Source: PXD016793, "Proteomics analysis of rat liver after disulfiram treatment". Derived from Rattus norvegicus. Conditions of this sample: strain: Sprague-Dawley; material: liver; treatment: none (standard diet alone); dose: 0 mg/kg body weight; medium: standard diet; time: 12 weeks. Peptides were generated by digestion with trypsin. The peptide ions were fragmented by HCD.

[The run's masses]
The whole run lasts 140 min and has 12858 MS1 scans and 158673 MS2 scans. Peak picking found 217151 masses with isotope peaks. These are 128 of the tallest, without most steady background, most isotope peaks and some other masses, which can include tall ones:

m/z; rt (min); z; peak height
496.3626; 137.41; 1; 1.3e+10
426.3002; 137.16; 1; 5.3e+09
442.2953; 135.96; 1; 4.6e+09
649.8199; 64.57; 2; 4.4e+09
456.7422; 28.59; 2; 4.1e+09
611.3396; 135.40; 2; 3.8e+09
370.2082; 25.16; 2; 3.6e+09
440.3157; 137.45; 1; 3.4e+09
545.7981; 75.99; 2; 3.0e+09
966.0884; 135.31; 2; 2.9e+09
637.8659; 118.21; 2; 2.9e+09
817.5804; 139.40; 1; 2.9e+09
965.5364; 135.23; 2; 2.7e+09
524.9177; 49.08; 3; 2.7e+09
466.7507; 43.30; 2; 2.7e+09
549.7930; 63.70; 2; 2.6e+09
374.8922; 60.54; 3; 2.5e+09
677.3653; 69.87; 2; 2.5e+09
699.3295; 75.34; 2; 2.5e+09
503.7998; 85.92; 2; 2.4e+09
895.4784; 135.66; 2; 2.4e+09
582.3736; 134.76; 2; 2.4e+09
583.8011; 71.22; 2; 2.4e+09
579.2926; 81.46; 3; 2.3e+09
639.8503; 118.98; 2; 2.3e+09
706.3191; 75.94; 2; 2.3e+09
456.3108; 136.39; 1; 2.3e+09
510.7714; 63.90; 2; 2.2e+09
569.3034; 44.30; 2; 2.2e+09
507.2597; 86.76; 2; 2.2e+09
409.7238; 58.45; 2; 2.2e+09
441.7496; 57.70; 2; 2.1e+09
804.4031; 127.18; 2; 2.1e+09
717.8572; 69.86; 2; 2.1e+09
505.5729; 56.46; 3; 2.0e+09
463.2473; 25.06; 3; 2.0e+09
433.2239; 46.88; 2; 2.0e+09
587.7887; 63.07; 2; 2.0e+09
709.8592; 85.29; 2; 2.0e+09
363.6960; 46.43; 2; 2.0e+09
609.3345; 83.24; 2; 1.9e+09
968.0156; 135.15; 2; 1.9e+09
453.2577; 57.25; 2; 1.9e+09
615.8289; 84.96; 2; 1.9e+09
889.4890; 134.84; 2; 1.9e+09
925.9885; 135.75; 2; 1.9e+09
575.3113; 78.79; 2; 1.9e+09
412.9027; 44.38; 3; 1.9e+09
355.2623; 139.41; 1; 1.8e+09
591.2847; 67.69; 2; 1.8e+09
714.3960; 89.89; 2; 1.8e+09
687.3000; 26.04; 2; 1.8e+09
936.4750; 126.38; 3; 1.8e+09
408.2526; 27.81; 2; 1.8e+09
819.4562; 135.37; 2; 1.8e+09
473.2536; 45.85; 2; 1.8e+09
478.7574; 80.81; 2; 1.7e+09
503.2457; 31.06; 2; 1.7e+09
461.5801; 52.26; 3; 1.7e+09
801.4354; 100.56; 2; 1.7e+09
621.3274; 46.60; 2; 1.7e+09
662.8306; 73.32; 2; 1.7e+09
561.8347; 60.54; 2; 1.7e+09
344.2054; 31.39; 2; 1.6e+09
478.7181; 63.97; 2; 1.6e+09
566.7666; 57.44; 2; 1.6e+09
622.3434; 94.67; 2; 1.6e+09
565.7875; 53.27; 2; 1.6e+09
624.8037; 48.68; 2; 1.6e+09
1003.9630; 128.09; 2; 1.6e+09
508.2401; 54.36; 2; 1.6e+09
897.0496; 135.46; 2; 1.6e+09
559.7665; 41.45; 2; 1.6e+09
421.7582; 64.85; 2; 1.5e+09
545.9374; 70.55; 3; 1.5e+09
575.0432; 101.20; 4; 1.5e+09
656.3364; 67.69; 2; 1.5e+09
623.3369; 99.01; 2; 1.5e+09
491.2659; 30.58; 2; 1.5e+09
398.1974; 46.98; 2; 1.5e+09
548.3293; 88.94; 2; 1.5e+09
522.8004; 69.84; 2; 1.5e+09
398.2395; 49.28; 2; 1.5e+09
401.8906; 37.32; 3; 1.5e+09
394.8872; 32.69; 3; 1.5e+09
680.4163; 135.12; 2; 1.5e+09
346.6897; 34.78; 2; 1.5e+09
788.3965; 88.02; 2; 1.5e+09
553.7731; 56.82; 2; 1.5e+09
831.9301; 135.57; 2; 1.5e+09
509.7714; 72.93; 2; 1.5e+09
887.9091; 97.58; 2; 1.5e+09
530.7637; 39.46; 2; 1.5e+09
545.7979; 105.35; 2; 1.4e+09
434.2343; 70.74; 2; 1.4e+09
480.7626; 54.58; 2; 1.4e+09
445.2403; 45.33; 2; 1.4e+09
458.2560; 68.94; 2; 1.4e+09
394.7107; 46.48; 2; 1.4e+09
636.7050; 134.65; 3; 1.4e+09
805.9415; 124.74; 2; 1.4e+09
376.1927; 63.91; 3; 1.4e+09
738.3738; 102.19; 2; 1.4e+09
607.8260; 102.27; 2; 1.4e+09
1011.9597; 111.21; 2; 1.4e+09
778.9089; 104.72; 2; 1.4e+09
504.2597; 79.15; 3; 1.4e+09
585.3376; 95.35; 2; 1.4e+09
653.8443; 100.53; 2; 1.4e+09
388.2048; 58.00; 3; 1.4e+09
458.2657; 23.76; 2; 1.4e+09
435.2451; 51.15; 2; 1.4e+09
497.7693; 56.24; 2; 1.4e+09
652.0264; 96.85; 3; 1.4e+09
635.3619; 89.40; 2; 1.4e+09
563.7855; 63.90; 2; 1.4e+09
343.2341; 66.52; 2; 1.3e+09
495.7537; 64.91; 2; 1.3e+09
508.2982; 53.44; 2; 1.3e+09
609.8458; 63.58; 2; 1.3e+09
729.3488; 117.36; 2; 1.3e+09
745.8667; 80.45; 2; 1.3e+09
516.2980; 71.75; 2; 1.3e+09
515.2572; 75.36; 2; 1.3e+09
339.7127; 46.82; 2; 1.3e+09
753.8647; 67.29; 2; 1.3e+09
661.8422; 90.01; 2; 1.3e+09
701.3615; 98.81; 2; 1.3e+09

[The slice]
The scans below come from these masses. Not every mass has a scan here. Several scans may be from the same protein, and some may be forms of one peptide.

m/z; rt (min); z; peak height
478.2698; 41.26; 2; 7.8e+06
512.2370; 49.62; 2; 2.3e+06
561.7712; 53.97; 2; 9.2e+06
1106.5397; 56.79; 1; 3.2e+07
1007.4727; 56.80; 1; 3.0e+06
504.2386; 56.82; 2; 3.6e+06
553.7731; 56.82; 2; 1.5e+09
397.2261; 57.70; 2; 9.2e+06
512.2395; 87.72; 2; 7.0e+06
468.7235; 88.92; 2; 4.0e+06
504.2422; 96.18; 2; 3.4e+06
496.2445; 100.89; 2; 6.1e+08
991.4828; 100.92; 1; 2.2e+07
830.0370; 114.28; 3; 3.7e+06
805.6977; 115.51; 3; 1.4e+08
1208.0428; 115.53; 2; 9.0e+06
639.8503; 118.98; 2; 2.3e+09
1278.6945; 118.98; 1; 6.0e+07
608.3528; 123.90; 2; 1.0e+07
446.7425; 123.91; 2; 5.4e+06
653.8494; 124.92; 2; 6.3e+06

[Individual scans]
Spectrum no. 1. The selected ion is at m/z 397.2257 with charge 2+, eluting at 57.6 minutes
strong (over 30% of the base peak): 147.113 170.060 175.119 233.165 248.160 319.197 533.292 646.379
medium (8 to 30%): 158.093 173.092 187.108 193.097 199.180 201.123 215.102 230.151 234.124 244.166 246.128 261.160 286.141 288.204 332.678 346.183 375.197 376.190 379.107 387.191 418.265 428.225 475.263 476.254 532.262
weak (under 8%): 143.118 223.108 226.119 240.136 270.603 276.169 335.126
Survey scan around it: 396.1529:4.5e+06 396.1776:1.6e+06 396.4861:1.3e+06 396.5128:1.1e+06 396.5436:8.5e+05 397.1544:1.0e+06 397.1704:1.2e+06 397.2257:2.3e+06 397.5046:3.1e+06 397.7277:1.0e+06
Assignment: FIDVATK (99%)
Source protein: Carbamoyl-phosphate synthase [ammonia], mitochondrial (Cps1, P07756)
Assignments: 147.113 (y1), 248.160 (y2), 319.197 (y3), 418.265 (y4), 533.292 (y5), 646.379 (y6), 261.160 (b2), 376.190 (b3), 230.151 (y2-H2O), 201.123 (y4-NH3²⁺), 233.165 (a2), 173.092 (int. AT), 187.108 (int. DV-CO), 215.102 (int. DV), 286.141 (int. DVA)

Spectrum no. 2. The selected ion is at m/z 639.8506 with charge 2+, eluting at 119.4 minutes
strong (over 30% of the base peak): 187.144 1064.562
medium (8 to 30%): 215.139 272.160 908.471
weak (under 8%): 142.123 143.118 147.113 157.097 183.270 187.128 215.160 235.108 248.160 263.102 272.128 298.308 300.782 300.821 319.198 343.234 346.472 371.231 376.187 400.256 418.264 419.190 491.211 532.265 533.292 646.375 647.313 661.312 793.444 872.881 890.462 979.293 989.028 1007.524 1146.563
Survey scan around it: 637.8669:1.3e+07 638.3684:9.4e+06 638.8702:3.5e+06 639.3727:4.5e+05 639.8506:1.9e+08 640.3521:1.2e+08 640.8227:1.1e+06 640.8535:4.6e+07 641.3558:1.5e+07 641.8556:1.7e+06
Against scan 1, the neutral mass is about 485.25 Da heavier. Shared peaks include that scan's y1, y2, y3, y4, y5 and y6.
Assignment: TLGVDFIDVATK (99%)
Source protein: Carbamoyl-phosphate synthase [ammonia], mitochondrial (Cps1, P07756)
Assignments: 147.113 (y1), 248.160 (y2), 319.198 (y3), 418.264 (y4), 533.292 (y5), 646.375 (y6), 793.444 (y7), 908.471 (y8), 1064.562 (y10), 215.139 (b2), 272.160 (b3), 371.231 (b4), 400.256 (y4-H2O), 890.462 (y8-H2O), 187.144 (a2), 343.234 (a4), 157.097 (int. GV), 235.108 (int. DF-CO), 263.102 (int. DF), 376.187 (int. DFI), 419.190 (int. GVDF), 491.211 (int. DFID)

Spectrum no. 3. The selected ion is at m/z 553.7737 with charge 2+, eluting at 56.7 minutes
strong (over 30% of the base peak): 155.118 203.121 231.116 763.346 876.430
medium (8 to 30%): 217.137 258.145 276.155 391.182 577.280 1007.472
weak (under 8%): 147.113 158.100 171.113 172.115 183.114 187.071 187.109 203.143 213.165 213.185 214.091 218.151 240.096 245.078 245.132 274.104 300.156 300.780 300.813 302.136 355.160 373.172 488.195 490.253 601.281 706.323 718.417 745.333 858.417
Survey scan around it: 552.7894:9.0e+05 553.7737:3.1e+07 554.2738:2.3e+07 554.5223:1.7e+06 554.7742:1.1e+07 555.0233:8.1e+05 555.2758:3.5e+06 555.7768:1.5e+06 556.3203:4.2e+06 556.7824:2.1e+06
Assignment: VMIGESVDEK (99%)
Source protein: Carbamoyl-phosphate synthase [ammonia], mitochondrial (Cps1, P07756)
Assignments: 147.113 (y1), 276.155 (y2), 391.182 (y3), 490.253 (y4), 577.280 (y5), 706.323 (y6), 763.346 (y7), 876.430 (y8), 1007.472 (y9), 231.116 (b2), 258.145 (y2-H2O), 373.172 (y3-H2O), 745.333 (y7-H2O), 858.417 (y8-H2O), 203.121 (a2), 171.113 (int. IG), 187.071 (int. GE), 187.109 (int. SV), 217.137 (int. MI-CO), 245.078 (int. DE), 245.132 (int. MI), 274.104 (int. GES), 300.156 (int. IGE), 302.136 (int. SVD)

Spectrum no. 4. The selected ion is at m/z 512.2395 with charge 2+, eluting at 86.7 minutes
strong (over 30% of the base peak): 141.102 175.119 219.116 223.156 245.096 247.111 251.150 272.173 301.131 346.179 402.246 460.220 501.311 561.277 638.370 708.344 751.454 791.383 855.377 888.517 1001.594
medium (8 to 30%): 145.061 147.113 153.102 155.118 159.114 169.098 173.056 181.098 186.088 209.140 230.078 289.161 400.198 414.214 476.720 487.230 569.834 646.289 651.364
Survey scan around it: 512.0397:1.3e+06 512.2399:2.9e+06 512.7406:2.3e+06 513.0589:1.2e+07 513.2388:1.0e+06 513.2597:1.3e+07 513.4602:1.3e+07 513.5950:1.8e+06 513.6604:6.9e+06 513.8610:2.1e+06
Assignment: APM[Oxidation]FSW[Oxidation]PR (70%)
Source protein: Carbamoyl-phosphate synthase [ammonia], mitochondrial (Cps1, P07756), if the peptide is right
Assignments: 175.119 (y1), 272.173 (y2), 561.277 (y4), 708.344 (y5), 855.377 (y6), 476.720 (y7²⁺), 169.098 (b2), 791.383 (y6-CH4SO), 141.102 (a2)

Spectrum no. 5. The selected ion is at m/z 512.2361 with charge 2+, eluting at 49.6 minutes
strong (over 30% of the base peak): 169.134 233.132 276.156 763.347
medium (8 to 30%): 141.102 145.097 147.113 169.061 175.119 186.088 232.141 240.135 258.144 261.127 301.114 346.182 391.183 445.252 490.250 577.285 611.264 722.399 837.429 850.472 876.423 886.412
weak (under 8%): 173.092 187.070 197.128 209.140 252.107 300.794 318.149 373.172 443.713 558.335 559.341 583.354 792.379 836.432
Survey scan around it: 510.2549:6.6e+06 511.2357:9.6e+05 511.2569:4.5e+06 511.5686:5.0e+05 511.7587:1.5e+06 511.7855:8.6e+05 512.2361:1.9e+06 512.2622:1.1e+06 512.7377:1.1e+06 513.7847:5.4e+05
Relative to scan 3, the neutral mass is about 83.08 Da lighter. Shared peaks include that scan's y1, y2, y3, y4, y5, y7 and y8.
Assignment: M[Oxidation]IGESVDEK (99%)
Source protein: Carbamoyl-phosphate synthase [ammonia], mitochondrial (Cps1, P07756)
Assignments: 147.113 (y1), 276.156 (y2), 391.183 (y3), 490.250 (y4), 577.285 (y5), 763.347 (y7), 876.423 (y8), 261.127 (b2), 318.149 (b3), 258.144 (y2-H2O), 373.172 (y3-H2O), 197.128 (b2-CH4SO), 233.132 (a2), 169.061 (int. GE-H2O), 187.070 (int. GE)

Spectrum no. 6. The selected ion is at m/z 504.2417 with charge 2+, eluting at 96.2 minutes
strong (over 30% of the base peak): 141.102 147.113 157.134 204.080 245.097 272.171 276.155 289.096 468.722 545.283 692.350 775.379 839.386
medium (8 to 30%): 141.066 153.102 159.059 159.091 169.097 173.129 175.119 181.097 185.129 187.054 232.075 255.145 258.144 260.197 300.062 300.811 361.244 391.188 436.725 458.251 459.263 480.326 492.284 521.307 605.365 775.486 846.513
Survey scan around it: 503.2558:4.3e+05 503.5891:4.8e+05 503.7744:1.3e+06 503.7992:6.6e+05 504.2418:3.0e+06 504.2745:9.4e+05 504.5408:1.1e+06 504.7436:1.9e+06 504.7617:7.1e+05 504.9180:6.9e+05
Assignment: APM[Oxidation]FSWPR (99%)
Source protein: Carbamoyl-phosphate synthase [ammonia], mitochondrial (Cps1, P07756)
Assignments: 175.119 (y1), 272.171 (y2), 458.251 (y3), 545.283 (y4), 692.350 (y5), 839.386 (y6), 468.722 (y7²⁺), 169.097 (b2), 255.145 (y2-NH3), 436.725 (y7-CH4SO²⁺), 141.102 (a2), 159.091 (immonium W)
Looks chimeric with: C[Carbamidomethyl]AGLLMTLK [z=2] - 147.113 (y1), 232.075 (b2), 260.197 (y2), 289.096 (b3), 361.244 (y3), 492.284 (y4), 605.365 (y5), 846.513 (y8)

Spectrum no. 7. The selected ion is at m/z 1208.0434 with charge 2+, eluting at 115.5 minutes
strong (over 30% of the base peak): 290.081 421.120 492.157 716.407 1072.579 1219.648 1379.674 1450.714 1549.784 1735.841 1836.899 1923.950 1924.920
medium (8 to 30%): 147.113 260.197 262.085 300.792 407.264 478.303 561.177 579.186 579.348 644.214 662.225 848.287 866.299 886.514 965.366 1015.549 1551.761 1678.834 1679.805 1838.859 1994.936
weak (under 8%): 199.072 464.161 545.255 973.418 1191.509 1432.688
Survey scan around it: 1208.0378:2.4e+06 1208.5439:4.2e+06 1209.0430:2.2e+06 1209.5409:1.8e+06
Assignment: C[Carbamidomethyl]EMASTGEVAC[Carbamidomethyl]FGEGIHTAFLK (99%)
Source protein: Carbamoyl-phosphate synthase [ammonia], mitochondrial (Cps1, P07756)
Assignments: 147.113 (y1), 260.197 (y2), 407.264 (y3), 478.303 (y4), 579.348 (y5), 716.407 (y6), 886.514 (y8), 1015.549 (y9), 1072.579 (y10), 1219.648 (y11), 1379.674 (y12), 1450.714 (y13), 1549.784 (y14), 1678.834 (y15), 1735.841 (y16), 1836.899 (y17), 1994.936 (y19), 290.081 (b2), 421.120 (b3), 492.157 (b4), 579.186 (b5), 866.299 (b8), 965.366 (b9), 1432.688 (y13-H2O), 561.177 (b5-H2O), 662.225 (b6-H2O), 848.287 (b8-H2O), 262.085 (a2), 464.161 (a4)

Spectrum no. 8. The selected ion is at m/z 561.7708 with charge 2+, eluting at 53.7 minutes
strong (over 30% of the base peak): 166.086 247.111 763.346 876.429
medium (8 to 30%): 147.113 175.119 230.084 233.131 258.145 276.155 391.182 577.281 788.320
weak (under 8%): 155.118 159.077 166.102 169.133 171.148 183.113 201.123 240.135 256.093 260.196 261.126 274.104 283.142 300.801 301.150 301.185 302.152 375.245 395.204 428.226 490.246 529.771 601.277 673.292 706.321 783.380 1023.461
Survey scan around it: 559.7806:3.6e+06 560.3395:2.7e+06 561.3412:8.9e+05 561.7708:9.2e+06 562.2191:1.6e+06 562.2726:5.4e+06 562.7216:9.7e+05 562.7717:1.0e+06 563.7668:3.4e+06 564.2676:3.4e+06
Against scan 3, this peptide measures about 15.99 Da heavier. Shared peaks include that scan's y1, y2, y3, y4, y5, y6, y7 and y8. Moved by the same mass: that scan's b2 to 247.111, y9 to 1023.461.
Assignment: VM[Oxidation]IGESVDEK (99%)
Source protein: Carbamoyl-phosphate synthase [ammonia], mitochondrial (Cps1, P07756)
Assignments: 147.113 (y1), 276.155 (y2), 391.182 (y3), 490.246 (y4), 577.281 (y5), 706.321 (y6), 763.346 (y7), 876.429 (y8), 1023.461 (y9), 247.111 (b2), 258.145 (y2-H2O), 183.113 (b2-CH4SO), 529.771 (p-CH4SO²⁺), 233.131 (int. M[Oxidation]I-CO), 256.093 (int. GES-H2O), 261.126 (int. M[Oxidation]I), 274.104 (int. GES)

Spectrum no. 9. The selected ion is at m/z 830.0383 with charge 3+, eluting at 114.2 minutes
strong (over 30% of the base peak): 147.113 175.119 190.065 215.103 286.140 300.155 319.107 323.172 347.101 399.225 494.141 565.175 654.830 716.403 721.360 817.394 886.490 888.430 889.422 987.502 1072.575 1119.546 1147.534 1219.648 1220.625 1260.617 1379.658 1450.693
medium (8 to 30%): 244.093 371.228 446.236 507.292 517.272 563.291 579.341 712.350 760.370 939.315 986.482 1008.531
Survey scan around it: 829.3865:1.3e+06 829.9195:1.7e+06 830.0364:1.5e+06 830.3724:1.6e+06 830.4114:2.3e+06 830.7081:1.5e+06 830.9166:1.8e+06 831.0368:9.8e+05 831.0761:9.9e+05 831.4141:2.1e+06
Against scan 7, this peptide measures about 73.02 Da heavier. Recurring here: that scan's y1, y5, y6, y10, y11, y12 and y13. Moved by the same mass: that scan's b3 to 494.141, b4 to 565.175, b8 to 939.315.
Assignment: [Carbamidomethyl]-C[Carbamidomethyl]EM[Oxidation]ASTGEVAC[Carbamidomethyl]FGEGIHTAFLK (70%)
Source protein: Carbamoyl-phosphate synthase [ammonia], mitochondrial (Cps1, P07756), if the peptide is right
Assignments: 147.113 (y1), 579.341 (y5), 716.403 (y6), 1072.575 (y10), 1219.648 (y11), 1379.658 (y12), 1450.693 (y13), 347.101 (b2), 494.141 (b3), 565.175 (b4), 939.315 (b8), 190.065 (a1), 319.107 (a2), 244.093 (int. GEG), 286.140 (int. GEV), 300.155 (int. EVA)

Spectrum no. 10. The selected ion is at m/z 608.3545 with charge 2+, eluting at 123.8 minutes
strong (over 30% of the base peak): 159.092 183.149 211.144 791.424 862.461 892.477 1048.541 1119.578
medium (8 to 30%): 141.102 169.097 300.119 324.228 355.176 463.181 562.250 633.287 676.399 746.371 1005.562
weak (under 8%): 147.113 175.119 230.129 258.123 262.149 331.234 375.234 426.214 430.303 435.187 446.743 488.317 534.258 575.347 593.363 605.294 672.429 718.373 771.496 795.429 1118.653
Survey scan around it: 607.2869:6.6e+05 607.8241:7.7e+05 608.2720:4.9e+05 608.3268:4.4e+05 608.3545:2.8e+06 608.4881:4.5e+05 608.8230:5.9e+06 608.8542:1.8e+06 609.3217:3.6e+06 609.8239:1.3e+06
Assignment: PIIPSDYVAIK (99%)
Source protein: Carbamoyl-phosphate synthase [ammonia], mitochondrial (Cps1, P07756)
Assignments: 147.113 (y1), 331.234 (y3), 430.303 (y4), 593.363 (y5), 795.429 (y7), 892.477 (y8), 446.743 (y8²⁺), 1005.562 (y9), 1118.653 (y10), 211.144 (b2), 324.228 (b3), 183.149 (a2), 300.119 (int. PSD), 463.181 (int. PSDY), 562.250 (int. PSDYV), 633.287 (int. PSDYVA)

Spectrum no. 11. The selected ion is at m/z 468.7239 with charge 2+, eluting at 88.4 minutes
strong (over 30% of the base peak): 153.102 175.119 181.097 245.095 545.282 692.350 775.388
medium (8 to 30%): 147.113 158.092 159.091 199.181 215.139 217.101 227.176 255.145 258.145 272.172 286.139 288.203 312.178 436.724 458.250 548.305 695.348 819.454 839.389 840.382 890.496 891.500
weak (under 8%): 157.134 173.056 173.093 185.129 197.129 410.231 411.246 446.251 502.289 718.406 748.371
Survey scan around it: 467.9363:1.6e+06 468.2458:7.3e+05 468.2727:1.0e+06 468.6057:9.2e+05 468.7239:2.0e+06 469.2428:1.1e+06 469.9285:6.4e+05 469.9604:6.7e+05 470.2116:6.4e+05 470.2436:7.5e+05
Relative to scan 6, the neutral mass is about 71.04 Da lighter. Recurring here: that scan's y1, y2, y3, y4, y5 and y6.
Assignment: PM[Oxidation]FSWPR (99%)
Source protein: Carbamoyl-phosphate synthase [ammonia], mitochondrial (Cps1, P07756)
Assignments: 175.119 (y1), 272.172 (y2), 458.250 (y3), 545.282 (y4), 692.350 (y5), 839.389 (y6), 245.095 (b2), 158.092 (y1-NH3), 255.145 (y2-NH3), 775.388 (y6-CH4SO), 181.097 (b2-CH4SO), 217.101 (a2), 436.724 (p-CH4SO²⁺), 159.091 (immonium W)

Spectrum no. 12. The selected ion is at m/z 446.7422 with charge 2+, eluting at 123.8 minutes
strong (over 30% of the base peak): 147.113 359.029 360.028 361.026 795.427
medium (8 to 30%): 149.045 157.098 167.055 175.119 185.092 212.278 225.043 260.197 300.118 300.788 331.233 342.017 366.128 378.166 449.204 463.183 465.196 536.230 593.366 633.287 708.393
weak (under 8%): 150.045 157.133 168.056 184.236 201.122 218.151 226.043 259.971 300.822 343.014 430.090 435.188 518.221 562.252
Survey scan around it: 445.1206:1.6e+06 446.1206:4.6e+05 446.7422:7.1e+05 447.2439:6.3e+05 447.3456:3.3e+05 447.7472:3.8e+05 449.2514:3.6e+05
Against scan 10, the neutral mass is about 323.22 Da lighter. The two peak together, so the shorter may have broken off the longer in the ion source. Shared peaks include that scan's y1, y3, y5 and y7.
Assignment: PSDYVAIK (99%)
Source protein: Carbamoyl-phosphate synthase [ammonia], mitochondrial (Cps1, P07756)
Assignments: 147.113 (y1), 260.197 (y2), 331.233 (y3), 593.366 (y5), 708.393 (y6), 795.427 (y7), 185.092 (b2), 300.118 (b3), 463.183 (b4), 562.252 (b5), 633.287 (b6), 157.098 (a2), 435.188 (a4), 366.128 (int. SDY), 378.166 (int. DYV), 449.204 (int. DYVA), 465.196 (int. SDYV)

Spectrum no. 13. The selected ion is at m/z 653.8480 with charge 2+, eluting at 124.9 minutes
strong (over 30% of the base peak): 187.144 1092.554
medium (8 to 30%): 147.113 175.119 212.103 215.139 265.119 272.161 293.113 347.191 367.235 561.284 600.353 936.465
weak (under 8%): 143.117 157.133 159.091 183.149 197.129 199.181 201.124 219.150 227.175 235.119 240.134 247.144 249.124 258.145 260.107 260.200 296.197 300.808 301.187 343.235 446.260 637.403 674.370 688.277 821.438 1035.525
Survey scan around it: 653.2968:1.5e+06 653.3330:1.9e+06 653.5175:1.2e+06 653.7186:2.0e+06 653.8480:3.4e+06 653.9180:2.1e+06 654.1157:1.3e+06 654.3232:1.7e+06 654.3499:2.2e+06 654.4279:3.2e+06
Relative to scan 2, this peptide measures about 27.99 Da heavier. The peaks in common include that scan's b2, b3 and y1. Moved by the same mass: that scan's y3 to 347.191, y4 to 446.260, y5 to 561.284, y6 to 674.370, y7 to 821.438.
Assignment: TLGVDFIDVAT[Formyl]K (90%)
Source protein: Carbamoyl-phosphate synthase [ammonia], mitochondrial (Cps1, P07756)
Assignments: 147.113 (y1), 347.191 (y3), 446.260 (y4), 561.284 (y5), 674.370 (y6), 821.438 (y7), 936.465 (y8), 1035.525 (y9), 1092.554 (y10), 215.139 (b2), 272.161 (b3), 258.145 (y2-H2O), 197.129 (b2-H2O), 187.144 (a2)

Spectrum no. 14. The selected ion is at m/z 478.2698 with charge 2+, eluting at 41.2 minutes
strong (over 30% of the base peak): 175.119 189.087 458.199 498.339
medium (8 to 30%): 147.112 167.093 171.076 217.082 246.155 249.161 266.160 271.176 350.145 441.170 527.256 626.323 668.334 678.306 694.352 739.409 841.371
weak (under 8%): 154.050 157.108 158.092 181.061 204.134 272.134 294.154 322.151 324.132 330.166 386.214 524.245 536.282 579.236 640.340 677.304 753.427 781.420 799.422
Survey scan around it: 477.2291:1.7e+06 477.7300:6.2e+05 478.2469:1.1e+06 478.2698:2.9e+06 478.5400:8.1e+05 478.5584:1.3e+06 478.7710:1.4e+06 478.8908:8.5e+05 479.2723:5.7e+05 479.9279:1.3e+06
Assignment: RDADPILR (98%)
Source protein: Carbamoyl-phosphate synthase [ammonia], mitochondrial (Cps1, P07756)
Assignments: 175.119 (y1), 498.339 (y4), 799.422 (y7), 272.134 (b2), 458.199 (b4), 668.334 (b6), 781.420 (b7), 157.108 (y1-H2O), 158.092 (y1-NH3), 271.176 (y2-NH3), 441.170 (b4-NH3), 640.340 (a6), 753.427 (a7)

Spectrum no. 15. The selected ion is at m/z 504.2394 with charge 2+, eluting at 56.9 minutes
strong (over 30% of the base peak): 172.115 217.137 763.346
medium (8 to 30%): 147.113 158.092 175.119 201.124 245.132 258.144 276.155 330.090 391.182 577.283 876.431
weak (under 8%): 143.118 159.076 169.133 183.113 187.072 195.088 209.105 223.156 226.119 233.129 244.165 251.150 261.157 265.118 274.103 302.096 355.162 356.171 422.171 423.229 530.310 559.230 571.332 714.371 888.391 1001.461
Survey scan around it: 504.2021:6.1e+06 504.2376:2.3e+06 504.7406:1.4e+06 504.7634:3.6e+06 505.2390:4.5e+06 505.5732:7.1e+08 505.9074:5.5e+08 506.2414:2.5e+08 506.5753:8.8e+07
Against scan 5, this peptide measures about 15.99 Da lighter. Recurring here: that scan's y1, y2, y3, y5, y7 and y8. Shifted by that mass: that scan's b2 to 245.132.
Assignment: MIGESVDEK (99%)
Source protein: Carbamoyl-phosphate synthase [ammonia], mitochondrial (Cps1, P07756)
Assignments: 147.113 (y1), 276.155 (y2), 391.182 (y3), 577.283 (y5), 763.346 (y7), 876.431 (y8), 245.132 (b2), 258.144 (y2-H2O), 217.137 (a2), 159.076 (int. GE-CO), 187.072 (int. GE), 274.103 (int. GES)

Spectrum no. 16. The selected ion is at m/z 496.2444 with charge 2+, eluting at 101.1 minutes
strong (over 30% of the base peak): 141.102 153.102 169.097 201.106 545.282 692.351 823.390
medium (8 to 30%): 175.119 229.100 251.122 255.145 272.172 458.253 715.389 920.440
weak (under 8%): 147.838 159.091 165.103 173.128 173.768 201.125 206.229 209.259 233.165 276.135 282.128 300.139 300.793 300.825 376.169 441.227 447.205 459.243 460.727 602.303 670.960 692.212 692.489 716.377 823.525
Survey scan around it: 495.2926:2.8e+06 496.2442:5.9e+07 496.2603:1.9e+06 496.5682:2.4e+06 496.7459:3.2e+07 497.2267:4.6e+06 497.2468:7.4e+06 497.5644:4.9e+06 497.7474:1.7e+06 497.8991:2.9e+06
Relative to scan 6, this peptide measures about 15.99 Da lighter. Recurring here: scan 6's b2, y1, y2, y3, y4 and y5. Shifted by that mass, divided by the ion's charge: scan 6's y6 to 823.390, y7²⁺ to 460.727.
Assignment: APMFSWPR (99%)
Source protein: Carbamoyl-phosphate synthase [ammonia], mitochondrial (Cps1, P07756)
Assignments: 175.119 (y1), 272.172 (y2), 458.253 (y3), 545.282 (y4), 692.351 (y5), 823.390 (y6), 920.440 (y7), 460.727 (y7²⁺), 169.097 (b2), 300.139 (b3), 447.205 (b4), 255.145 (y2-NH3), 441.227 (y3-NH3), 282.128 (b3-H2O), 141.102 (a2), 201.106 (int. PM-CO), 229.100 (int. PM), 376.169 (int. PMF), 159.091 (immonium W)

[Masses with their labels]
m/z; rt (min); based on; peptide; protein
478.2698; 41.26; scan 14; RDADPILR; Cps1
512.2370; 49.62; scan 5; M[Oxidation]IGESVDEK; Cps1
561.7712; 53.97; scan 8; VM[Oxidation]IGESVDEK; Cps1
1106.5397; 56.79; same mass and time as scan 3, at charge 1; VMIGESVDEK; Cps1
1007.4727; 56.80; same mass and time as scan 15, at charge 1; MIGESVDEK; Cps1
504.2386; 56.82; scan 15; MIGESVDEK; Cps1
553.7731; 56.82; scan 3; VMIGESVDEK; Cps1
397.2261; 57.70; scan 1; FIDVATK; Cps1
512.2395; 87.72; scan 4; APM[Oxidation]FSW[Oxidation]PR (uncertain); Cps1, if the peptide is right
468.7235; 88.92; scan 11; PM[Oxidation]FSWPR; Cps1
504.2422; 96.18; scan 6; APM[Oxidation]FSWPR; Cps1
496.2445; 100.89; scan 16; APMFSWPR; Cps1
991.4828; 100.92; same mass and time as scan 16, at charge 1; APMFSWPR; Cps1
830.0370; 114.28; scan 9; [Carbamidomethyl]-C[Carbamidomethyl]EM[Oxidation]ASTGEVAC[Carbamidomethyl]FGEGIHTAFLK (uncertain); Cps1, if the peptide is right
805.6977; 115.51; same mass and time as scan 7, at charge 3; C[Carbamidomethyl]EMASTGEVAC[Carbamidomethyl]FGEGIHTAFLK; Cps1
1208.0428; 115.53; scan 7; C[Carbamidomethyl]EMASTGEVAC[Carbamidomethyl]FGEGIHTAFLK; Cps1
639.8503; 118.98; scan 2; TLGVDFIDVATK; Cps1
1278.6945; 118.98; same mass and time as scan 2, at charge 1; TLGVDFIDVATK; Cps1
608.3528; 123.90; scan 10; PIIPSDYVAIK; Cps1
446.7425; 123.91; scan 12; PSDYVAIK; Cps1
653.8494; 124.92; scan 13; TLGVDFIDVAT[Formyl]K; Cps1

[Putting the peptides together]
- Scans 1, 2, 3, 5, 6, 7, 8, 10, 11, 12, 13, 14, 15 and 16: 10 peptides of Carbamoyl-phosphate synthase [ammonia], mitochondrial (Cps1, P07756). These scans cover residues 1270-1291, 1299-1317 and 1319-1348 of its 1500 residues. Scans 4 and 9 may belong here too.